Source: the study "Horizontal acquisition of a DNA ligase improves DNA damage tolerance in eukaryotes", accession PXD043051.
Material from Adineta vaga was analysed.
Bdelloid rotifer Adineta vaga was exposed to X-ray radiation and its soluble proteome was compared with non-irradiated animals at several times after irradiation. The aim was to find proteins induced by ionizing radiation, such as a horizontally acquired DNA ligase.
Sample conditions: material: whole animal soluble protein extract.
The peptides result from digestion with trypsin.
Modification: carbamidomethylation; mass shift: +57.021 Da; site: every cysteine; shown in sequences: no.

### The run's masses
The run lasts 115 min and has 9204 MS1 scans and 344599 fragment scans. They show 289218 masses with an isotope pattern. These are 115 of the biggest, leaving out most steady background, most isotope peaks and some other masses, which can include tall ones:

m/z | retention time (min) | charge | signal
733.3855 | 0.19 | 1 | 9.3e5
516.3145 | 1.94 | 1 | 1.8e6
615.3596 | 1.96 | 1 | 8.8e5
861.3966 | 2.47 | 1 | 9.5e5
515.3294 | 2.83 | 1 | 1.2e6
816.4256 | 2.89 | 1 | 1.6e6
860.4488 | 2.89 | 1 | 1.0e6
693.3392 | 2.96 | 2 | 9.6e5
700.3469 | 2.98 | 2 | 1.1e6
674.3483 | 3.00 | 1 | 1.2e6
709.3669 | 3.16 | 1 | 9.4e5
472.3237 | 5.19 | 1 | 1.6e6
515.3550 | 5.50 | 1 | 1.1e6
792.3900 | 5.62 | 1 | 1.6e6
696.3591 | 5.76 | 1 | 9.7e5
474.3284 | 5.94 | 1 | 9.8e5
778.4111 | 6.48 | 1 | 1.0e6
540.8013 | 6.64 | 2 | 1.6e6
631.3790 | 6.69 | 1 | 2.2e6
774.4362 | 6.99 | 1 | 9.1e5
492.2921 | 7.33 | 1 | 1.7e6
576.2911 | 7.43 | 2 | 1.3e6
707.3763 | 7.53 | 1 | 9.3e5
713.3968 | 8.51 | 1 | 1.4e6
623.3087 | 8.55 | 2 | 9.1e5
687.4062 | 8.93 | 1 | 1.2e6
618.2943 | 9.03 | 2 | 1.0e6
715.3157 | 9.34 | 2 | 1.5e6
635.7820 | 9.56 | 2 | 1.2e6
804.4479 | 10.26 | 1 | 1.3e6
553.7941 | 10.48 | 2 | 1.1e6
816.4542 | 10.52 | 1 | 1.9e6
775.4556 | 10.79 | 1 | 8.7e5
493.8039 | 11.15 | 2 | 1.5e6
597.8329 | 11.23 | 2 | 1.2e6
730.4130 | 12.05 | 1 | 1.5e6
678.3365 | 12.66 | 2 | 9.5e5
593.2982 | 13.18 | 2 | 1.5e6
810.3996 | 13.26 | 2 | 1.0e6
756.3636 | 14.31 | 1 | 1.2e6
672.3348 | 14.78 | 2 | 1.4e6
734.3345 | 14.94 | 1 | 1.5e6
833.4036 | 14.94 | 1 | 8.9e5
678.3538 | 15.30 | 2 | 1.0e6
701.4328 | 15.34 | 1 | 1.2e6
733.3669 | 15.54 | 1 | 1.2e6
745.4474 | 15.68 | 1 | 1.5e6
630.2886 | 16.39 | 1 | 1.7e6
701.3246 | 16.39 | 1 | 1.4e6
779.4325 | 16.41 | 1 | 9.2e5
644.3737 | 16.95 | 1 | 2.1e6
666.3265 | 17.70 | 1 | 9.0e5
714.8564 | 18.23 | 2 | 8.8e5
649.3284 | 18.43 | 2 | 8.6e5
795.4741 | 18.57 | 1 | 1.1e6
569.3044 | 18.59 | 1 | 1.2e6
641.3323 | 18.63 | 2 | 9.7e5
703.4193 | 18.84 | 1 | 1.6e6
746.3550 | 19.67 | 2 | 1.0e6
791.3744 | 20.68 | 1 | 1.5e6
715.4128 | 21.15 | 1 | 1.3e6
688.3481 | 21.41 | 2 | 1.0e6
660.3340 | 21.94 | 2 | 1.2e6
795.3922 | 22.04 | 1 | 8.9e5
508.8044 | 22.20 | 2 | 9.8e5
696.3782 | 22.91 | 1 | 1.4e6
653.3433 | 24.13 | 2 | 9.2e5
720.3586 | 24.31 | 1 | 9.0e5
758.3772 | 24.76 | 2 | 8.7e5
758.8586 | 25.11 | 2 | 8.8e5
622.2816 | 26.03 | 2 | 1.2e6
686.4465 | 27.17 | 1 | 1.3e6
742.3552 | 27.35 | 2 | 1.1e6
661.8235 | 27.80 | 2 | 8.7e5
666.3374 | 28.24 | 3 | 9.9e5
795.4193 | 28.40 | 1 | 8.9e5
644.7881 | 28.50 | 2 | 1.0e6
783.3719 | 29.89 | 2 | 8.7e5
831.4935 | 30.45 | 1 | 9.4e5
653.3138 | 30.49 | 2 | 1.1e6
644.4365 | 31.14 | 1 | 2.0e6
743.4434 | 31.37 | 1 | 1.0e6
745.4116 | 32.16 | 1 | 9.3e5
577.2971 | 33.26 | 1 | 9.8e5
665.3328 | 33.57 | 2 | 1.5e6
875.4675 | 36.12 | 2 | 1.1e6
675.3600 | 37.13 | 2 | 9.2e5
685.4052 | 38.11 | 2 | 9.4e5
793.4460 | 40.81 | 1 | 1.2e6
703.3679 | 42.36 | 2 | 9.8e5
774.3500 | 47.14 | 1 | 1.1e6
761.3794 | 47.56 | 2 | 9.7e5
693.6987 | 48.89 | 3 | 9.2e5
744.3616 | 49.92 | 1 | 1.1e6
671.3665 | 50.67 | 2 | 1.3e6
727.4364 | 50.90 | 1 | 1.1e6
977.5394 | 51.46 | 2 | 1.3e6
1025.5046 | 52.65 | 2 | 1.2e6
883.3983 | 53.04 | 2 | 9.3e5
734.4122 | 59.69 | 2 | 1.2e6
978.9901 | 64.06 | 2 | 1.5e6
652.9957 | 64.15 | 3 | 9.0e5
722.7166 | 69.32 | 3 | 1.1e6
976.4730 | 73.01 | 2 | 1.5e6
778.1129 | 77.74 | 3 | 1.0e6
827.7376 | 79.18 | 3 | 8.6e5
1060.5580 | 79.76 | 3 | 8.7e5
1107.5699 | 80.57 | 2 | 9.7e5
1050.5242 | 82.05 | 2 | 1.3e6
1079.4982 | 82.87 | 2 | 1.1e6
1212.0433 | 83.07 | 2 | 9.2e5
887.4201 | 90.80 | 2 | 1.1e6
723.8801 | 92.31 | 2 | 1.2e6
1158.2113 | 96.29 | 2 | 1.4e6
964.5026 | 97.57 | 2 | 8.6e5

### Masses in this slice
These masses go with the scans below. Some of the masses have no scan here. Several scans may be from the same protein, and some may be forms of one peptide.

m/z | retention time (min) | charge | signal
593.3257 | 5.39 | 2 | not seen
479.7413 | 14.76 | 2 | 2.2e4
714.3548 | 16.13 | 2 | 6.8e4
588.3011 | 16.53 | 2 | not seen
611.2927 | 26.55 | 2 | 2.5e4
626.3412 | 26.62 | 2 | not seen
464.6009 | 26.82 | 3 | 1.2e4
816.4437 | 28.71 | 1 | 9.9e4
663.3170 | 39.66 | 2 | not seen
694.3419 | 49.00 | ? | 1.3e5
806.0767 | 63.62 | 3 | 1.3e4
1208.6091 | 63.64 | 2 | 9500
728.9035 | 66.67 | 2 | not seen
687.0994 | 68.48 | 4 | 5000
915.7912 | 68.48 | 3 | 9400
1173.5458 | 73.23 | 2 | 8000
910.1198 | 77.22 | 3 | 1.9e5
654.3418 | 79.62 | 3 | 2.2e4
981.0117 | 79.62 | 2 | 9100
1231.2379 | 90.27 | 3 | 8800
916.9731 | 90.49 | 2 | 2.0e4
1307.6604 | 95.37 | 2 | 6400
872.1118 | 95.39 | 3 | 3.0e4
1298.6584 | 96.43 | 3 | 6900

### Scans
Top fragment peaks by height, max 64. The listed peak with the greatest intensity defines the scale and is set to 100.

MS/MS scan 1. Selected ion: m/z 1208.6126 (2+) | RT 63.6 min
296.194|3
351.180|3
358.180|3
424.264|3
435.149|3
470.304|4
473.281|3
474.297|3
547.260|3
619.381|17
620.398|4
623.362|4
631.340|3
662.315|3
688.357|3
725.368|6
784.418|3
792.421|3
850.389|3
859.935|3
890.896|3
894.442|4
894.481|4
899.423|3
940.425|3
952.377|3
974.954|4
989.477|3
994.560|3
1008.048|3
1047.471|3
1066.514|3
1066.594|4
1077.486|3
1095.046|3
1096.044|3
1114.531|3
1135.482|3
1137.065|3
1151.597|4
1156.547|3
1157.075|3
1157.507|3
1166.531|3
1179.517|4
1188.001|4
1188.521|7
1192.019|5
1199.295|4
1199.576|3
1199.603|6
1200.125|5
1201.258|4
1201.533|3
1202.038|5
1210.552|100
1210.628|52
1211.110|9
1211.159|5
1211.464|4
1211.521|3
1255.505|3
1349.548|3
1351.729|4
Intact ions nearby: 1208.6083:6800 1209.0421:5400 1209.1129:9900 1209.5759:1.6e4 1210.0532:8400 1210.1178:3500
Peptide: NLENVQTEHGIDAGGYVPVLYK, high
Source protein: AAA+ ATPase domain-containing protein (EDS130_LOCUS10762, A0A814B4I8, Adineta ricciae)
Peak annotations:
y5	619.381
y10	1066.594
y13	1351.729
y16^2+	859.935
y20^2+	1095.046
y21^2+	1151.597
b17^2+	899.423
prec-H2O^2+	1199.603

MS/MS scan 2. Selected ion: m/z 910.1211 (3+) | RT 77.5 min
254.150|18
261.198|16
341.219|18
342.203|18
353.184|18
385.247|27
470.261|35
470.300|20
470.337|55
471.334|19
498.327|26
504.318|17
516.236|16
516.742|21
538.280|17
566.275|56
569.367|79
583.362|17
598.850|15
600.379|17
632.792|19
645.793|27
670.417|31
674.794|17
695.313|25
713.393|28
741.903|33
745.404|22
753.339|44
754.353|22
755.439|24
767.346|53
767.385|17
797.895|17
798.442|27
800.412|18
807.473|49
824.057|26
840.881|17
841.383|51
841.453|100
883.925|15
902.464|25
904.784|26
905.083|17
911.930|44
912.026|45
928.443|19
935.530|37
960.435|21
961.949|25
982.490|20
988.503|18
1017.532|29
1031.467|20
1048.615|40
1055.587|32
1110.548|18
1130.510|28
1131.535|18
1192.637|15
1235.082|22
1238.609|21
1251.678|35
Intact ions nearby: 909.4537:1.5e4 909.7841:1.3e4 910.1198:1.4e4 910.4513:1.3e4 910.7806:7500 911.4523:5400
Peptide: (pyro)-QVAFHEAGHAVCGWFLQHAEPILK, very high
Source protein: AAA+ ATPase domain-containing protein (EDS130_LOCUS10762, A0A814B4I8, Adineta ricciae)
Peak annotations:
y4	470.337
y6	670.417
y7	807.473
y8	935.530
y9	1048.615
y18^2+	1017.532
b5	566.275
b6	695.313
b9	960.435
b10	1031.467
b10^2+	516.236
b12^2+	645.793
b14^2+	767.346
b15^2+	840.881
b22^2+	1235.082
a3	254.150
a5	538.280

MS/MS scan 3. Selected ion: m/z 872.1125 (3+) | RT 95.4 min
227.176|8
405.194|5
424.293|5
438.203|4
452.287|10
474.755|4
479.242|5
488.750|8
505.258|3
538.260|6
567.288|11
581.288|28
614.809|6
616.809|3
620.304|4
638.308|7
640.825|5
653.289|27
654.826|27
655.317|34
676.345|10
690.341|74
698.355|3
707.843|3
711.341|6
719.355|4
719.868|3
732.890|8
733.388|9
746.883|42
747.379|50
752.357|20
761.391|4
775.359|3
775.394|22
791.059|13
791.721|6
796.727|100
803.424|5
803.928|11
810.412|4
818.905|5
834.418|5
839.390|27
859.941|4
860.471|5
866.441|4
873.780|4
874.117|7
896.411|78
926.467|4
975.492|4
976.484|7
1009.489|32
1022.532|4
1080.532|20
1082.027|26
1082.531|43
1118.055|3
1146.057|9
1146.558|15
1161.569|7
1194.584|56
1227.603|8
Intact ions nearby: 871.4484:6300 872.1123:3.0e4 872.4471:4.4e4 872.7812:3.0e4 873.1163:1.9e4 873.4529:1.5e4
Peptide: LLPGAPDSLHSLWFAIGSVDSFER, high
Source protein: AAA+ ATPase domain-containing protein (EDS130_LOCUS10762, A0A814B4I8, Adineta ricciae)
Peak annotations:
y4	538.260
y5	653.289
y6	752.357
y7	839.390
y8	896.411
y9	1009.489
y10	1080.532
y11	1227.603
y19^2+	1082.027
y21^2+	1146.057
y22^2+	1194.584
y22^3+	796.727
y23^3+	834.418
b2	227.176
b5	452.287
b15^2+	803.424
b8-H2O	733.388
a5	424.293
prec-NH3^3+	866.441
int(WFA)	405.194
y19^2+ isotope	1082.531
y21^2+ isotope	1146.558

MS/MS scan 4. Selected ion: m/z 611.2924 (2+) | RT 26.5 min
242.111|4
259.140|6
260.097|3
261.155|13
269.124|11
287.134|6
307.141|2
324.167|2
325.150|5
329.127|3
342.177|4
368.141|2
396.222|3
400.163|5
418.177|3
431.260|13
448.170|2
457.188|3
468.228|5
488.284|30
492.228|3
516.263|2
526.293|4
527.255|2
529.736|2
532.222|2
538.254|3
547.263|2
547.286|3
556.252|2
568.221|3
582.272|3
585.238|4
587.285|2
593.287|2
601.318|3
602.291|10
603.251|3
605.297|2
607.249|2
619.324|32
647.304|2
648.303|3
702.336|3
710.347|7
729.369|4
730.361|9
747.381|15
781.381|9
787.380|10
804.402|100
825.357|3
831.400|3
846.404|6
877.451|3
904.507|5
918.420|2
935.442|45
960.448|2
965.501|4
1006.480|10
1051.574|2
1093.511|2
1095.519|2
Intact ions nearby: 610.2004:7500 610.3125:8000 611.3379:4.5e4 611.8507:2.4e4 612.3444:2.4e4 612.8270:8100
Peptide: AGSAMGQMGGLGGK, very high
Source protein: AAA+ ATPase domain-containing protein (EDS130_LOCUS10762, A0A814B4I8, Adineta ricciae)
Peak annotations:
y3	261.155
y5	431.260
y6	488.284
y7	619.324
y8	747.381
y9	804.402
y10	935.442
y10^2+	468.228
y11	1006.480
y12	1093.511
y12^2+	547.263
b4	287.134
b5	418.177
b7	603.251
y8-NH3	730.361
y9-NH3	787.380
y10-NH3	918.420
y12-H2O^2+	538.254
b4-H2O	269.124
b5-H2O	400.163
b6-H2O	457.188
a4	259.140
int(MGQM)	448.170

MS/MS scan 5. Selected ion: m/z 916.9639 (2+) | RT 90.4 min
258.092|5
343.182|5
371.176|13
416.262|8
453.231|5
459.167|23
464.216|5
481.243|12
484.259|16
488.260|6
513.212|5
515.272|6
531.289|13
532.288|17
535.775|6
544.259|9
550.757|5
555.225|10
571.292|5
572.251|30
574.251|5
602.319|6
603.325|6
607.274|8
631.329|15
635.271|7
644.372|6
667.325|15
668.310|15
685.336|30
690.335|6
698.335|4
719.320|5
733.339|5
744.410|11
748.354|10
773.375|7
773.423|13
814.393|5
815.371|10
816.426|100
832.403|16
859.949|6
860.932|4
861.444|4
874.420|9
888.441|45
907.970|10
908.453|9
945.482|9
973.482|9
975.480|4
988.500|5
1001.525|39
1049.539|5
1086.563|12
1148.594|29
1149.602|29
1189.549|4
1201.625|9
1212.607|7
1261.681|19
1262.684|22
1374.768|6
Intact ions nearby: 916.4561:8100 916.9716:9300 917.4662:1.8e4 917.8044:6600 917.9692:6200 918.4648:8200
Peptide: NSPCILFIDEIDAIGR, very high
Source protein: a variant or close relative of AAA+ ATPase domain-containing protein (EDS130_LOCUS10762, A0A814B4I8, Adineta ricciae)
Peak annotations:
y4	416.262
y5	531.289
y6	644.372
y7	773.423
y8	888.441
y9	1001.525
y10	1148.594
y11	1261.681
y12	1374.768
y14^2+	816.426
y15^2+	859.949
b4	459.167
b5	572.251
b6	685.336
b7	832.403
b8	945.482
b10	1189.549
b5-NH3	555.225
b6-H2O	667.325
b6-NH3	668.310
b7-H2O	814.393
b7-NH3	815.371
a5	544.259
prec-H2O^2+	907.970
prec-NH3^2+	908.453
int(PC)	258.092
int(PCI)	371.176
int(PCIL)	484.259
int(PCILF)	631.329
int(PCILFI)	744.410
y10 isotope	1149.602
y11 isotope	1262.684
Another precursor seems to contribute: DQIDYILVTCYVGFK (2+, m/z 917.46): b5 635.271, b6 748.354, y8 973.482, y9 1086.563

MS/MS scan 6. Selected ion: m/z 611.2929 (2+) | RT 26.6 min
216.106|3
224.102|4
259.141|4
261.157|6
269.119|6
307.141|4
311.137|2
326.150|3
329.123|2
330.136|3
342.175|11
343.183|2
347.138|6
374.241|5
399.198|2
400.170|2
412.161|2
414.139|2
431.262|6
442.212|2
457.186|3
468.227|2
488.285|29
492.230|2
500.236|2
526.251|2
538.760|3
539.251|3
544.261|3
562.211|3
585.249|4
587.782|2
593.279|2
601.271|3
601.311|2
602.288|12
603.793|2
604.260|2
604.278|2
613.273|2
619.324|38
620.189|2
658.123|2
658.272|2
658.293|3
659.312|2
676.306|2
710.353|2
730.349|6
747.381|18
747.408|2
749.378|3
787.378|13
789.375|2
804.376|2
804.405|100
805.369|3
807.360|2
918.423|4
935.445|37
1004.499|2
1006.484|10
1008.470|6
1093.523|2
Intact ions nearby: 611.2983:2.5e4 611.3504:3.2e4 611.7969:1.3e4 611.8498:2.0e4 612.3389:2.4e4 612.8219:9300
Same precursor as scan 4 and at about the same time. The peaks in common include scan 4's y6, y7, y8, y9, y10, y10^2+, y11 and y12.
Peptide: AGSAMGQMGGLGGK, very high
Source protein: AAA+ ATPase domain-containing protein (EDS130_LOCUS10762, A0A814B4I8, Adineta ricciae)
Peak annotations:
y3	261.157
y4	374.241
y5	431.262
y6	488.285
y7	619.324
y8	747.381
y9	804.405
y10	935.445
y10^2+	468.227
y11	1006.484
y12	1093.523
y8-NH3	730.349
y9-NH3	787.378
y10-NH3	918.423
b5-H2O	400.170
b6-H2O	457.186
b7-H2O	585.249
prec-H2O^2+	602.288
int(GSAM)	347.138

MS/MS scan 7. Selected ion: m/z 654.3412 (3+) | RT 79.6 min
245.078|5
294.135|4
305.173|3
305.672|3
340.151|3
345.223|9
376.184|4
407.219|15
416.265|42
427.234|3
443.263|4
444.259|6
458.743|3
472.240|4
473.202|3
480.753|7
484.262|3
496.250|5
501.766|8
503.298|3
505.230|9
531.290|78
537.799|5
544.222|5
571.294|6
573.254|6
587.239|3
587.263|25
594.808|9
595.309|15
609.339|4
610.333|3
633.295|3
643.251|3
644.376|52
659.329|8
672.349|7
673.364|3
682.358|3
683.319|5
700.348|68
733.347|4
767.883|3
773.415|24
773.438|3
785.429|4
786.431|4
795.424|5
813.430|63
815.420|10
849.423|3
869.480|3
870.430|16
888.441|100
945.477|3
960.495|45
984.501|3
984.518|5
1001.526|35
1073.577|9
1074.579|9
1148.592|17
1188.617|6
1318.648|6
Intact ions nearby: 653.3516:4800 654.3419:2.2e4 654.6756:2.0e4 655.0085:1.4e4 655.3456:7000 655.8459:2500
Against scan 5, this peptide measures about 128.09 Da heavier. Recurring here: that scan's y4, y5, y6, y7, y8, y9 and y10. Shifted by that mass: that scan's b4 to 587.263 (b5 here), b5 to 700.348 (b6 here), b6 to 813.430 (b7 here), b7 to 960.495 (b8 here), b8 to 1073.577 (b9 here).
Peptide: KNSPCILFIDEIDAIGR, very high
Source protein: a variant or close relative of AAA+ ATPase domain-containing protein (EDS130_LOCUS10762, A0A814B4I8, Adineta ricciae)
Peak annotations:
y3	345.223
y4	416.265
y5	531.290
y6	644.376
y7	773.415
y8	888.441
y9	1001.526
y10	1148.592
b4	427.234
b5	587.263
b5^2+	294.135
b6	700.348
b7	813.430
b7^2+	407.219
b8	960.495
b8^2+	480.753
b9	1073.577
b10	1188.617
b10^2+	594.808
b11^2+	659.329
y8-H2O	870.430
y9-NH3	984.501
b6-NH3	683.319
b7-H2O	795.424
b8-NH3^2+	472.240
a6	672.349
int(DE)	245.078
int(PCIL)	484.262
int(FIDE)	505.230
b9 isotope	1074.579

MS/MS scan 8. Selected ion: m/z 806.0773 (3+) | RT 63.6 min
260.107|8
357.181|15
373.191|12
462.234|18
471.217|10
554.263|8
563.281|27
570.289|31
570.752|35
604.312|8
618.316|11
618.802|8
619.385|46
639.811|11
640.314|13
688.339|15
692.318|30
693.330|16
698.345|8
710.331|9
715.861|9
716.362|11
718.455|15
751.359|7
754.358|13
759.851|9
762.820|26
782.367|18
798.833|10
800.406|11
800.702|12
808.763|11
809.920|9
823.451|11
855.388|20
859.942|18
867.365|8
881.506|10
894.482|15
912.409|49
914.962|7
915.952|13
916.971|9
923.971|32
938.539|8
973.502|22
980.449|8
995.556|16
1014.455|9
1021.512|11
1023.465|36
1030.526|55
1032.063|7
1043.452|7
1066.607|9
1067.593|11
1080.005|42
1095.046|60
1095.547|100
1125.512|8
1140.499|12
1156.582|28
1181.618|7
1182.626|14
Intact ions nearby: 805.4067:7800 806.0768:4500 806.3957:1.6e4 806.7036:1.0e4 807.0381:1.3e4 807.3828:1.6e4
The same neutral mass as scan 1, in a different charge state and at about the same time. Shared peaks include that scan's y5, y10, y16^2+ and y20^2+.
Peptide: NLENVQTEHGIDAGGYVPVLYK, very high
Source protein: AAA+ ATPase domain-containing protein (EDS130_LOCUS10762, A0A814B4I8, Adineta ricciae)
Peak annotations:
y5	619.385
y6	718.455
y7	881.506
y8	938.539
y9	995.556
y10	1066.607
y11	1181.618
y16^2+	859.942
y17^2+	923.971
y18^2+	973.502
y19^2+	1030.526
y20^2+	1095.046
b3	357.181
b4	471.217
b5	570.289
b6	698.345
b11^2+	618.316
y17-H2O^2+	914.962
y19-H2O^2+	1021.512
b7-NH3	782.367
b15-NH3^2+	759.851
prec-NH3^3+	800.406
y20^2+ isotope	1095.547
Another precursor seems to contribute: VCISILHAPGDDPMGYETSAER (3+, m/z 806.71): b2 260.107, b3 373.191, y4 462.234, y5 563.281, y6 692.318, b7 823.451, y7 855.388, b8 894.482, y8 912.409, y9 1043.452, y10 1140.499

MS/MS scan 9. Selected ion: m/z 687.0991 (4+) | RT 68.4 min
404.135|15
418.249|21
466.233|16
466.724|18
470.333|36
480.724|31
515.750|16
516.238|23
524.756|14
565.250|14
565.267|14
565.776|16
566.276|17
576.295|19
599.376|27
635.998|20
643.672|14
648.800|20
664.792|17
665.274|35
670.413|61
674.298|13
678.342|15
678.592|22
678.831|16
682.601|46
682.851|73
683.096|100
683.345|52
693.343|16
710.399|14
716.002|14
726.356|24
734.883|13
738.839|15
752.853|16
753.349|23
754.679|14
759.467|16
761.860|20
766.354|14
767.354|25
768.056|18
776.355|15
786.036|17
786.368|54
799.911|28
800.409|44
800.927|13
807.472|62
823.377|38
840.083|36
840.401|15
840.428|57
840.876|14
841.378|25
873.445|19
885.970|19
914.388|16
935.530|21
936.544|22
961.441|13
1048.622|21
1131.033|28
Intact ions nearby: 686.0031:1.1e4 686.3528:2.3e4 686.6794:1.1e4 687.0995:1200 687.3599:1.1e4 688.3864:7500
Relative to scan 2, this peptide measures about 17.03 Da heavier. The peaks in common include that scan's y4, y6, y7, y8 and y9. Shifted by that mass, divided by the ion's charge: that scan's b10^2+ to 524.756.
Peptide: QVAFHEAGHAVCGWFLQHAEPILK, high
Source protein: AAA+ ATPase domain-containing protein (EDS130_LOCUS10762, A0A814B4I8, Adineta ricciae)
Peak annotations:
y4	470.333
y5	599.376
y6	670.413
y7	807.472
y8	935.530
y9	1048.622
y13^2+	799.911
y16^3+	635.998
y22^3+	840.083
b8	840.401
b10^2+	524.756
b5-NH3	566.276
b7-NH3	766.354
b8-NH3	823.377
b9-NH3^2+	480.724
b10-H2O^2+	515.750
b10-NH3^2+	516.238
b11-NH3^2+	565.776
b13-NH3^2+	674.298
b15-NH3^2+	840.876
b17-NH3^2+	961.441
prec-H2O^4+	682.601
int(CGW)	404.135
prec-H2O^4+ isotope	682.851
prec-H2O^4+ 2nd isotope	683.096
prec-H2O^4+ 3rd isotope	683.345
y13^2+ isotope	800.409
b15-NH3^2+ isotope	841.378

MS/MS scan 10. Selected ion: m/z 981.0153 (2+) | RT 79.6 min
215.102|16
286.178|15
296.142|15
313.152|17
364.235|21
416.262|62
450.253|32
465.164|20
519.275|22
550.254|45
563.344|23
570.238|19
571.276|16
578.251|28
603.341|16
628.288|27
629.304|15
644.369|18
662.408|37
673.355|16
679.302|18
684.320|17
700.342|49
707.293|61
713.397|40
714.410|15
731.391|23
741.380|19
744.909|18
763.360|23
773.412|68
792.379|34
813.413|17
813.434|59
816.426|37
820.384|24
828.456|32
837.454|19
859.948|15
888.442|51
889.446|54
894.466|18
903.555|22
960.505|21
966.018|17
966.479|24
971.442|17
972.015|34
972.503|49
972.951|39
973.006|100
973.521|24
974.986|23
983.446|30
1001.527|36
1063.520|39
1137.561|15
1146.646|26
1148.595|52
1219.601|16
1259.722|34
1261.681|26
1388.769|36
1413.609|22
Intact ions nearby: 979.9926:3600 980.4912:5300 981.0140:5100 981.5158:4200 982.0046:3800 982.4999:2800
Same neutral mass as scan 7, at another charge and at about the same time. The peaks in common include that scan's b7, b8, y4, y6, y7, y8, y9 and y10.
Peptide: KNSPCILFIDEIDAIGR, very high
Source protein: a variant or close relative of AAA+ ATPase domain-containing protein (EDS130_LOCUS10762, A0A814B4I8, Adineta ricciae)
Peak annotations:
y4	416.262
y6	644.369
y7	773.412
y8	888.442
y9	1001.527
y10	1148.595
y11	1261.681
y14^2+	816.426
y15^2+	859.948
b6	700.342
b7	813.434
b8	960.505
b3-NH3	313.152
b5-NH3	570.238
prec-H2O^2+	972.015
prec-NH3^2+	972.503
y8 isotope	889.446
prec-NH3^2+ isotope	973.006

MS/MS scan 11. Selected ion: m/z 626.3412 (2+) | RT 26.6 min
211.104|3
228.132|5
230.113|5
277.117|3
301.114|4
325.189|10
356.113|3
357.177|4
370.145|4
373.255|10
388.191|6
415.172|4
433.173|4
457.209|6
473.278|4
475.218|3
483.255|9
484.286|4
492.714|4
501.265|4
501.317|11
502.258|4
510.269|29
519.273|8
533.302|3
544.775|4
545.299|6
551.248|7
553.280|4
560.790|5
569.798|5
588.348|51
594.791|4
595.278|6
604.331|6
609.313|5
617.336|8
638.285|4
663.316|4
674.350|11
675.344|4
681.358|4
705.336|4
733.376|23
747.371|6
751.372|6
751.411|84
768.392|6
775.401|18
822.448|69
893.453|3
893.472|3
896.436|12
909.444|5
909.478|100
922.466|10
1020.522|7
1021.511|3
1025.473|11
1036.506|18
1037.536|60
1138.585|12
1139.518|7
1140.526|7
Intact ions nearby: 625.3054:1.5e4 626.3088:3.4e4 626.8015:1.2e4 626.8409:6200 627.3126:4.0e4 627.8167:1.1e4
Peptide: ITQSAYSQVVR, very high
Source protein: AAA+ ATPase domain-containing protein (EDS130_LOCUS10762, A0A814B4I8, Adineta ricciae)
Peak annotations:
y3	373.255
y4	501.317
y5	588.348
y6	751.411
y7	822.448
y8	909.478
y9	1037.536
y9^2+	519.273
y10	1138.585
y10^2+	569.798
b5	501.265
b7	751.372
y4-NH3	484.286
y9-NH3	1020.522
y9-H2O^2+	510.269
y10-H2O^2+	560.790
b3-H2O	325.189
b5-H2O	483.255
prec-H2O^2+	617.336
int(QV)	228.132
int(TQ)	230.113

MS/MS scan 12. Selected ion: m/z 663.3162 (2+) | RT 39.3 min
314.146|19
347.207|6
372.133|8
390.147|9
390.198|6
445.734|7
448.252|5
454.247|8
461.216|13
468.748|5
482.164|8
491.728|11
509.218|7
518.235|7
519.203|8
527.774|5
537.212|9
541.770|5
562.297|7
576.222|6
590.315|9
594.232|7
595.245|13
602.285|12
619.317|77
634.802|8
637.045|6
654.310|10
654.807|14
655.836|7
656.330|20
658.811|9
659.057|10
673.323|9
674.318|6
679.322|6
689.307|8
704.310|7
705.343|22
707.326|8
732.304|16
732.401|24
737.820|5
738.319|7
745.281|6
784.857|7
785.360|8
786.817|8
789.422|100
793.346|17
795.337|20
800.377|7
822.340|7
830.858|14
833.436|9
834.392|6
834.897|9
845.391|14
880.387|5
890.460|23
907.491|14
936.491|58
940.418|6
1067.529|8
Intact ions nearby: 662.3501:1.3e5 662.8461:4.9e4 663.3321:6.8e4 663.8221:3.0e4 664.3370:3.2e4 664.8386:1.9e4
Peptide: GSGGMFGIGNTTAR, very high
Source protein: AAA+ ATPase domain-containing protein (EDS130_LOCUS10762, A0A814B4I8, Adineta ricciae)
Peak annotations:
y3	347.207
y4	448.252
y5	562.297
y6	619.317
y7	732.401
y8	789.422
y9	936.491
y9^2+	468.748
y10	1067.529
y13^2+	634.802
b5	390.147
b6	537.212
b7	594.232
b8	707.326
y6-NH3	602.285
b5-H2O	372.133
b6-H2O	519.203
b7-H2O	576.222
b8-H2O	689.307
a6	509.218
a8	679.322
prec-H2O^2+	654.310
prec-NH3^2+	654.807

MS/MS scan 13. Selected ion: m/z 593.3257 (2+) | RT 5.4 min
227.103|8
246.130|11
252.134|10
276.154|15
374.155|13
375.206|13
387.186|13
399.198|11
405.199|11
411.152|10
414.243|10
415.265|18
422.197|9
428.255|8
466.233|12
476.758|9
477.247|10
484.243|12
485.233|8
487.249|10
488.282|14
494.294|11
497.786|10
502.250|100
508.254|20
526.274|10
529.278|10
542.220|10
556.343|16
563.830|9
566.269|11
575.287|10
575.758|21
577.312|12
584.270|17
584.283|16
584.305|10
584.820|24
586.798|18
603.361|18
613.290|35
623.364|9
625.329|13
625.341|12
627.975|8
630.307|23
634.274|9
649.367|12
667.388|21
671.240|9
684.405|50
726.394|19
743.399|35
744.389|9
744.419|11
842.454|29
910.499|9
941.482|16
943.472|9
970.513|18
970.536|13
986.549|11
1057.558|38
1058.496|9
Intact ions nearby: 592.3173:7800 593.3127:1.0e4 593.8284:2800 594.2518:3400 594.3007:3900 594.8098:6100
Peptide: KSQVLQPEEK, very high
Source protein: AAA+ ATPase domain-containing protein (EDS130_LOCUS10762, A0A814B4I8, Adineta ricciae)
Peak annotations:
y2	276.154
y3	405.199
y4	502.250
y5	630.307
y6	743.399
y7	842.454
y8	970.513
y9	1057.558
y9^2+	529.278
b5	556.343
b6	684.405
b8	910.499
y3-H2O	387.186
y4-H2O	484.243
y4-NH3	485.233
y5-NH3	613.290
y8-H2O^2+	476.758
y8-NH3^2+	477.247
b6-NH3	667.388
prec-NH3^2+	584.820
int(PE)	227.103

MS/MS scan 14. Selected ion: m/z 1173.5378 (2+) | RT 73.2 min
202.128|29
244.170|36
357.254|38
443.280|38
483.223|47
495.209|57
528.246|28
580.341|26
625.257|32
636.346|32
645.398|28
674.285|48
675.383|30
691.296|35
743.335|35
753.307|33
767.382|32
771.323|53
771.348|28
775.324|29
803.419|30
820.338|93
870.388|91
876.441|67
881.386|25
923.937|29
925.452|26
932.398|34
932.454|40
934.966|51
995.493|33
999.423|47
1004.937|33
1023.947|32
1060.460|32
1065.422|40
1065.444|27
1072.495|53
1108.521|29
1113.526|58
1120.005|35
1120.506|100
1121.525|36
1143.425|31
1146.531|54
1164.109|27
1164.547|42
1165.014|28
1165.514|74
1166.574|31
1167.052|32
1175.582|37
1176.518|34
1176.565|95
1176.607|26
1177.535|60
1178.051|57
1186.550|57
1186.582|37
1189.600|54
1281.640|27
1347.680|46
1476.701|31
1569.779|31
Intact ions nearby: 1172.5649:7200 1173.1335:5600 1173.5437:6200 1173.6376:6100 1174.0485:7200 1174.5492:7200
Peptide: TTYEEFVEGTGSLEEDTTLPK, high
Source protein: AAA+ ATPase domain-containing protein (EDS130_LOCUS10762, A0A814B4I8, Adineta ricciae)
Peak annotations:
y2	244.170
y3	357.254
y7	803.419
y8	932.454
y11	1189.600
y13	1347.680
y14	1476.701
y19^2+	1072.495
b4	495.209
b6	771.323
b7	870.388
b8	999.423
b6-H2O	753.307
prec-H2O^2+	1164.547
prec-NH3^2+	1165.014
prec-NH3^2+ isotope	1165.514

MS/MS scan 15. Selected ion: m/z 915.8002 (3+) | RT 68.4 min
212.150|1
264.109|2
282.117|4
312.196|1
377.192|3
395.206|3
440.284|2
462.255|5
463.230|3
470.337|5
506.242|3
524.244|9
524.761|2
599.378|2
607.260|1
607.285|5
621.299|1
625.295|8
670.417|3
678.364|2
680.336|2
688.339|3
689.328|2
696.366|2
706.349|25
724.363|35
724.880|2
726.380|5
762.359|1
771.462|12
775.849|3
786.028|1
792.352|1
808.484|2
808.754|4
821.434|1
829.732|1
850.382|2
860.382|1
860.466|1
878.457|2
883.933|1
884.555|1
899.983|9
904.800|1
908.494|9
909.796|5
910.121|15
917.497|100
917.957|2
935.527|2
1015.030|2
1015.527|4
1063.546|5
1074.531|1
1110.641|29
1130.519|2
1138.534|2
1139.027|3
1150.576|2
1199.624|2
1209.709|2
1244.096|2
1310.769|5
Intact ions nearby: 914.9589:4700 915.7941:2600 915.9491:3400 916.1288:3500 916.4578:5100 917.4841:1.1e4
The same neutral mass as scan 9, at another charge and at about the same time. Shared peaks include scan 9's b10^2+, y4, y5, y6 and y8.
Peptide: QVAFHEAGHAVCGWFLQHAEPILK, high
Source protein: AAA+ ATPase domain-containing protein (EDS130_LOCUS10762, A0A814B4I8, Adineta ricciae)
Peak annotations:
y4	470.337
y5	599.378
y6	670.417
y8	935.527
y20^2+	1150.576
b10^2+	524.761
b14^2+	775.849
b20^2+	1138.534
b11-NH3	1130.519
prec-H2O^3+	909.796
prec-NH3^3+	910.121
b20^2+ isotope	1139.027

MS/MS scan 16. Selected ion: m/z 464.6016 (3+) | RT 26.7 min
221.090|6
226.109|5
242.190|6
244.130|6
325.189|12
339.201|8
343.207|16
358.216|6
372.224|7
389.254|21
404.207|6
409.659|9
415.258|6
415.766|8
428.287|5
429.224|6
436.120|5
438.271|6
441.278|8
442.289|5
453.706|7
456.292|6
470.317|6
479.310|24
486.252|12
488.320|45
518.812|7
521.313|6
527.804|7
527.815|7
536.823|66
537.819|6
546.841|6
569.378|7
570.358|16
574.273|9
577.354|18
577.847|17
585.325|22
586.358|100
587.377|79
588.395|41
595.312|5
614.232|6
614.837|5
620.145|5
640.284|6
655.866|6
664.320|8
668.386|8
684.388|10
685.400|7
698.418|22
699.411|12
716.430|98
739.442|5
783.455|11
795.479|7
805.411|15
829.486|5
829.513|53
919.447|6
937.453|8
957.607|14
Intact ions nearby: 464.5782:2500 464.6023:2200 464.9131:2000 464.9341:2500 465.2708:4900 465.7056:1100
Peptide: GYVDKLEVVNKK, very high
Source protein: AAA+ ATPase domain-containing protein (EDS130_LOCUS10762, A0A814B4I8, Adineta ricciae)
Peak annotations:
y3	389.254
y4	488.320
y5	587.377
y6	716.430
y7	829.513
y7^2+	415.258
y8	957.607
y8^2+	479.310
y9^2+	536.823
y9^3+	358.216
y10^2+	586.358
b2	221.090
b7	805.411
y3-NH3	372.224
y5-NH3	570.358
y6-H2O	698.418
y6-NH3	699.411
y9-H2O^2+	527.815
y10-H2O^2+	577.354
y10-NH3^2+	577.847
b11-NH3^2+	614.837
int(DK)	244.130

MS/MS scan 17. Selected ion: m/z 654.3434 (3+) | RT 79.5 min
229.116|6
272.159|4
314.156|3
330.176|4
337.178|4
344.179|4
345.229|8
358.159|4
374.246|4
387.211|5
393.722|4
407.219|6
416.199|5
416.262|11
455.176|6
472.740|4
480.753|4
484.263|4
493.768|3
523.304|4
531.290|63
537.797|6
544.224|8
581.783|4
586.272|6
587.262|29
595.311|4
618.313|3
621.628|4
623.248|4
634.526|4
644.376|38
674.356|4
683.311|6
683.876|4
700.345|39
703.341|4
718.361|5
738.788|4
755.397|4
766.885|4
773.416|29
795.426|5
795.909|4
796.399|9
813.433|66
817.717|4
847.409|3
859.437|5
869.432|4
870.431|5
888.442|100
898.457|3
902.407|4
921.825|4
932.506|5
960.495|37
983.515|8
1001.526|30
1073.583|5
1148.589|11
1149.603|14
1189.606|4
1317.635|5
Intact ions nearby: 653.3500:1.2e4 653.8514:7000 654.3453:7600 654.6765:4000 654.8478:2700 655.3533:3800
The same precursor as scan 7 and at about the same time. Shared peaks include that scan's y3, y4, y5, y6, y7, y8, y9 and y10.
Peptide: KNSPCILFIDEIDAIGR, very high
Source protein: a variant or close relative of AAA+ ATPase domain-containing protein (EDS130_LOCUS10762, A0A814B4I8, Adineta ricciae)
Peak annotations:
y3	345.229
y4	416.262
y5	531.290
y6	644.376
y7	773.416
y7^2+	387.211
y8	888.442
y9	1001.526
y10	1148.589
b3	330.176
b5	587.262
b6	700.345
b7	813.433
b7^2+	407.219
b8	960.495
b8^2+	480.753
b9	1073.583
y8-H2O	870.431
y9-H2O	983.515
b7-H2O	795.426
b7-NH3	796.399
a8	932.506
int(ID)	229.116
int(IDE)	358.159
int(ILF)	374.246
int(PCIL)	484.263

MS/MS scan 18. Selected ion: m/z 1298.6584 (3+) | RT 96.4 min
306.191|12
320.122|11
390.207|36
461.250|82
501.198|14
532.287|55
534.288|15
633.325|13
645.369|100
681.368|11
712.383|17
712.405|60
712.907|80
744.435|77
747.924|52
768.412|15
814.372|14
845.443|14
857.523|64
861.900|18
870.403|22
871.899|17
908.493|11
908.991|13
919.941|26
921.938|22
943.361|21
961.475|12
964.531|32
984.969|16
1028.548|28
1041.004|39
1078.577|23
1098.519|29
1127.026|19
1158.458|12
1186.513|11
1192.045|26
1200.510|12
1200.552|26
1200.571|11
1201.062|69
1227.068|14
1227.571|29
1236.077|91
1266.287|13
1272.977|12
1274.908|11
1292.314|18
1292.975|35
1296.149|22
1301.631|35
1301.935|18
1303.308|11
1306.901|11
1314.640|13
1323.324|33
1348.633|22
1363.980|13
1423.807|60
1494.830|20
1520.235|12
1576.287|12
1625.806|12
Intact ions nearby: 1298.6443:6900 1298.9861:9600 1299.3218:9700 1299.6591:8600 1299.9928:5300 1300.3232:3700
Peptide: SMGGHSEQENTLNQLLVELDGFAPQQNVIVLAATNR, high
Source protein: a variant or close relative of AAA+ ATPase domain-containing protein (EDS130_LOCUS10762, A0A814B4I8, Adineta ricciae)
Peak annotations:
y3	390.207
y4	461.250
y5	532.287
y6	645.369
y7	744.435
y8	857.523
y13	1423.807
y13^2+	712.405
y14	1494.830
y14^2+	747.924
y19^2+	1028.548
b9	943.361
b11	1158.458
b16^2+	870.403
b17^2+	919.941
b19^2+	1041.004
b20^2+	1098.519
b21^2+	1127.026
b22^2+	1200.552
b23^2+	1236.077
b25^2+	1348.633
b16-NH3^2+	861.900
b22-NH3^2+	1192.045
b23-H2O^2+	1227.068
b23-NH3^2+	1227.571
prec-NH3^3+	1292.975
int(DGF)	320.122
int(EQEN)	501.198
y13^2+ isotope	712.907
b22^2+ isotope	1201.062

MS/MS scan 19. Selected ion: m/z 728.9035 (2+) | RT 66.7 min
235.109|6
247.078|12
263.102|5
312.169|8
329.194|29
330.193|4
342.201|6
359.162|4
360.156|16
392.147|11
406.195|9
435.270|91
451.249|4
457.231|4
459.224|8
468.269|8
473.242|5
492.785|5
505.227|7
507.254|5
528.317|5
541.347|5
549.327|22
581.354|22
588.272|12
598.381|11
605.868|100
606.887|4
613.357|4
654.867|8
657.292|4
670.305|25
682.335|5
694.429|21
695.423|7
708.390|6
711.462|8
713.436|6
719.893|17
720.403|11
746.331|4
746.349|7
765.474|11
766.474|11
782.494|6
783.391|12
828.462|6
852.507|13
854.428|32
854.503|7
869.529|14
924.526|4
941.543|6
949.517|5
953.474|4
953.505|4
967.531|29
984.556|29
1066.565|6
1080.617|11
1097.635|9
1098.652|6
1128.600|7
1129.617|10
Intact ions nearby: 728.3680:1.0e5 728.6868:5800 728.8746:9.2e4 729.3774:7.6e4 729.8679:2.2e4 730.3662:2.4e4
Peptide: MDILDSALLRPGR, very high
Source protein: AAA+ ATPase domain-containing protein (EDS130_LOCUS10762, A0A814B4I8, Adineta ricciae)
Peak annotations:
y3	329.194
y5	598.381
y6	711.462
y7	782.494
y8	869.529
y8^2+	435.270
y9	984.556
y9^2+	492.785
y10	1097.635
y10^2+	549.327
y11^2+	605.868
b2	247.078
b3	360.156
b4	473.242
b5	588.272
b7	746.331
b10	1128.600
y3-NH3	312.169
y4-NH3	468.269
y5-NH3	581.354
y6-NH3	694.429
y7-NH3	765.474
y8-NH3	852.507
y9-NH3	967.531
y10-NH3	1080.617
y12-NH3^2+	654.867
b6-H2O	657.292
prec-H2O^2+	719.893
int(DIL)	342.201
int(DILD)	457.231

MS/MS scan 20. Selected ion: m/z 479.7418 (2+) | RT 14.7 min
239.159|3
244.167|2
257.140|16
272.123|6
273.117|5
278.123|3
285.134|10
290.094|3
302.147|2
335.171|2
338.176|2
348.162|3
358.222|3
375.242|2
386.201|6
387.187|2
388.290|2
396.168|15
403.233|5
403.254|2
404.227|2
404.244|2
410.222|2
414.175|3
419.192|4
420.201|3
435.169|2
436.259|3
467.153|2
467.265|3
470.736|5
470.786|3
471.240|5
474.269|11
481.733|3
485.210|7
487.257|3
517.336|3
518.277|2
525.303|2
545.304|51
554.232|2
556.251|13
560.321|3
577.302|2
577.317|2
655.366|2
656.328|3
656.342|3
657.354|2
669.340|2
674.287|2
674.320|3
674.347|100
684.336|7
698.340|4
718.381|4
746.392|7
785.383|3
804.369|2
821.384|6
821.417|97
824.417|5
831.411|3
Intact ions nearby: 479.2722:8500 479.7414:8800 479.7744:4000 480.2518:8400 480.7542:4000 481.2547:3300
Peptide: HFEAAIDR, very high
Source protein: AAA+ ATPase domain-containing protein (EDS130_LOCUS10762, A0A814B4I8, Adineta ricciae)
Peak annotations:
y3	403.233
y4	474.269
y5	545.304
y6	674.347
y7	821.417
b2	285.134
b3	414.175
b4	485.210
b5	556.251
b6	669.340
b6^2+	335.171
y2-NH3	273.117
y3-NH3	386.201
y6-H2O	656.342
b3-H2O	396.168
a2	257.140
prec-H2O^2+	470.736
int(EAA)	272.123
int(FEAA)	419.192
prec-H2O^2+ isotope	471.240

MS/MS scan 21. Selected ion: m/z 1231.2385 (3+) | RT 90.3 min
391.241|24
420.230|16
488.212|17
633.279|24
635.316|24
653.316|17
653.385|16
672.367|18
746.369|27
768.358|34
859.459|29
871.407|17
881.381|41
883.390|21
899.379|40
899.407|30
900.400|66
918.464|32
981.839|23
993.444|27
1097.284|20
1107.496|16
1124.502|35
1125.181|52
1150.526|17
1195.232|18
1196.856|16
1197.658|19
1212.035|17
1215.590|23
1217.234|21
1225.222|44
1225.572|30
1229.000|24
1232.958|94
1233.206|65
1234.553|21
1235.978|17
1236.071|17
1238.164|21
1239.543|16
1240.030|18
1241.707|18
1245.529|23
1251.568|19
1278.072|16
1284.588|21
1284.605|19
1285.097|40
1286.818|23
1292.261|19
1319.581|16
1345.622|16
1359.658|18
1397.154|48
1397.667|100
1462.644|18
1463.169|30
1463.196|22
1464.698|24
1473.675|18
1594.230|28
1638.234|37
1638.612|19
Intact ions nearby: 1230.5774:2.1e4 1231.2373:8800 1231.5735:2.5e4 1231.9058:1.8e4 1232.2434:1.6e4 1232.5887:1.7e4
Peptide: VGYVSFDMPQPGDMAFDKPYSEATAQLIDDEVR, high
Source protein: AAA+ ATPase domain-containing protein (EDS130_LOCUS10762, A0A814B4I8, Adineta ricciae)
Peak annotations:
y5	633.279
y6	746.369
y7	859.459
y12	1359.658
y22^2+	1236.071
y23^2+	1284.605
y25^2+	1397.154
b7	768.358
b8	899.407
b10	1124.502
b18^2+	993.444
b27^2+	1473.675
b6-H2O	635.316
b8-H2O	881.381
b10-NH3	1107.496
a8	871.407
prec-H2O^3+	1225.222
prec-NH3^3+	1225.572
y23^2+ isotope	1285.097
y25^2+ isotope	1397.667

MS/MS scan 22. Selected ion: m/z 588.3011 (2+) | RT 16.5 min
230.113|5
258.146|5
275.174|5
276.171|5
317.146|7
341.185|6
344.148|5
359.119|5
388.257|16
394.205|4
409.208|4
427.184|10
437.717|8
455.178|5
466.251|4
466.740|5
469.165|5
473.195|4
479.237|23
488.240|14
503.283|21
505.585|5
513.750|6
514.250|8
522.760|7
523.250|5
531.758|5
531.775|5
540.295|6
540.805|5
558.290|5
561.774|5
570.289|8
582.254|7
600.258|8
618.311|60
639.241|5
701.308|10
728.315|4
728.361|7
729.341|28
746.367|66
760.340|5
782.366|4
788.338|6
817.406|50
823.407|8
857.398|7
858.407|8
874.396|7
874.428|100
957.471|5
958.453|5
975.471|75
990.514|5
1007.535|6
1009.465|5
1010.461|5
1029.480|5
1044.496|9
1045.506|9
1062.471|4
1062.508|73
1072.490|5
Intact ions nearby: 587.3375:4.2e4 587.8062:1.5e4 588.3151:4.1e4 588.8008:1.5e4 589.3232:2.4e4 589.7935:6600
Peptide: ISTGAQDDLQK, very high
Source protein: AAA+ ATPase domain-containing protein (EDS130_LOCUS10762, A0A814B4I8, Adineta ricciae)
Peak annotations:
y2	275.174
y3	388.257
y4	503.283
y5	618.311
y6	746.367
y7	817.406
y7^2+	409.208
y8	874.428
y8^2+	437.717
y9	975.471
y9^2+	488.240
y10	1062.508
y10^2+	531.758
b6	558.290
b8	788.338
b10	1029.480
y2-NH3	258.146
y6-H2O	728.361
y6-NH3	729.341
y8-NH3	857.398
y9-H2O	957.471
y9-NH3	958.453
y9-H2O^2+	479.237
y10-H2O	1044.496
y10-NH3^2+	523.250
b4-H2O	341.185
int(TGA)	230.113
int(STGA)	317.146
int(DDL)	344.148
int(QDD)	359.119
y10-H2O isotope	1045.506

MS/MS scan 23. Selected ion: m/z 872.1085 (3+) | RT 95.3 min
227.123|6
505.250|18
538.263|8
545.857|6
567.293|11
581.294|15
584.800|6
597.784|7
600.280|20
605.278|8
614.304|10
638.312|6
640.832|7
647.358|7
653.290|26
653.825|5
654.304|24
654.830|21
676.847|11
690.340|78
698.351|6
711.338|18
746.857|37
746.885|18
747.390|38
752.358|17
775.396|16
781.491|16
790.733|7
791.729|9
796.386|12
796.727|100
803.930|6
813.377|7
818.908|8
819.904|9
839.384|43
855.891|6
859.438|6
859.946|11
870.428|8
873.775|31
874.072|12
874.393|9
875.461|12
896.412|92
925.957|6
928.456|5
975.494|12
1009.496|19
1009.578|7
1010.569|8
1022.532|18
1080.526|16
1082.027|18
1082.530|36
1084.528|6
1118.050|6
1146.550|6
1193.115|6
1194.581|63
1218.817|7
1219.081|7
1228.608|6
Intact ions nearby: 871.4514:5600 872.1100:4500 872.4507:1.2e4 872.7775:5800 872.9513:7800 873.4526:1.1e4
Same precursor as scan 3 and at about the same time. Recurring here: scan 3's y6, y7, y8, y9, y10, y19^2+, y22^2+ and y22^3+.
Peptide: LLPGAPDSLHSLWFAIGSVDSFER, high
Source protein: AAA+ ATPase domain-containing protein (EDS130_LOCUS10762, A0A814B4I8, Adineta ricciae)
Peak annotations:
y4	538.263
y5	653.290
y6	752.358
y7	839.384
y8	896.412
y9	1009.496
y9^2+	505.250
y10	1080.526
y11^2+	614.304
y19^2+	1082.027
y22^2+	1194.581
y22^3+	796.727
y19^2+ isotope	1082.530

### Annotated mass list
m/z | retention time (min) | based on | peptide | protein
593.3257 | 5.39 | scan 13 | KSQVLQPEEK | AAA+ ATPase domain-containing protein (A0A814B4I8)
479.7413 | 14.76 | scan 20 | HFEAAIDR | AAA+ ATPase domain-containing protein (A0A814B4I8)
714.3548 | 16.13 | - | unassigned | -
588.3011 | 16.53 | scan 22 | ISTGAQDDLQK | AAA+ ATPase domain-containing protein (A0A814B4I8)
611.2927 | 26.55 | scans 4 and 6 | AGSAMGQMGGLGGK | AAA+ ATPase domain-containing protein (A0A814B4I8)
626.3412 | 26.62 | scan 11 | ITQSAYSQVVR | AAA+ ATPase domain-containing protein (A0A814B4I8)
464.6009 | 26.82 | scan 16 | GYVDKLEVVNKK | AAA+ ATPase domain-containing protein (A0A814B4I8)
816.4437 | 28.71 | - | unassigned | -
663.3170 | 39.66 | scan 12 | GSGGMFGIGNTTAR | AAA+ ATPase domain-containing protein (A0A814B4I8)
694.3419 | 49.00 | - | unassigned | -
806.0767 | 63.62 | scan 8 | NLENVQTEHGIDAGGYVPVLYK | AAA+ ATPase domain-containing protein (A0A814B4I8)
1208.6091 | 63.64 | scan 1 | NLENVQTEHGIDAGGYVPVLYK | AAA+ ATPase domain-containing protein (A0A814B4I8)
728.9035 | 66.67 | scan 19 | MDILDSALLRPGR | AAA+ ATPase domain-containing protein (A0A814B4I8)
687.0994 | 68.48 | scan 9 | QVAFHEAGHAVCGWFLQHAEPILK | AAA+ ATPase domain-containing protein (A0A814B4I8)
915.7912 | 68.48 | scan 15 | QVAFHEAGHAVCGWFLQHAEPILK | AAA+ ATPase domain-containing protein (A0A814B4I8)
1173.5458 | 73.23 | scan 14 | TTYEEFVEGTGSLEEDTTLPK | AAA+ ATPase domain-containing protein (A0A814B4I8)
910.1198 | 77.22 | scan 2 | (pyro)-QVAFHEAGHAVCGWFLQHAEPILK | AAA+ ATPase domain-containing protein (A0A814B4I8)
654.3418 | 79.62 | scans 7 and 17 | KNSPCILFIDEIDAIGR | a variant or close relative of AAA+ ATPase domain-containing protein (A0A814B4I8)
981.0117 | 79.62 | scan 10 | KNSPCILFIDEIDAIGR | a variant or close relative of AAA+ ATPase domain-containing protein (A0A814B4I8)
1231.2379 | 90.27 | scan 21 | VGYVSFDMPQPGDMAFDKPYSEATAQLIDDEVR | AAA+ ATPase domain-containing protein (A0A814B4I8)
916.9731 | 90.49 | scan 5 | NSPCILFIDEIDAIGR | a variant or close relative of AAA+ ATPase domain-containing protein (A0A814B4I8)
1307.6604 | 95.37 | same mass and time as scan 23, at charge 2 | LLPGAPDSLHSLWFAIGSVDSFER | AAA+ ATPase domain-containing protein (A0A814B4I8)
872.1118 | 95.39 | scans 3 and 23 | LLPGAPDSLHSLWFAIGSVDSFER | AAA+ ATPase domain-containing protein (A0A814B4I8)
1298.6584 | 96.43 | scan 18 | SMGGHSEQENTLNQLLVELDGFAPQQNVIVLAATNR | a variant or close relative of AAA+ ATPase domain-containing protein (A0A814B4I8)

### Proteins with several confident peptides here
- Scans 1, 2, 3, 4, 5, 6, 7, 8, 9, 10, 11, 12, 13, 14, 15, 16, 17, 18, 19, 20, 21, 22 and 23: 16 peptides of AAA+ ATPase domain-containing protein (EDS130_LOCUS10762, A0A814B4I8, Adineta ricciae) or of its close relatives.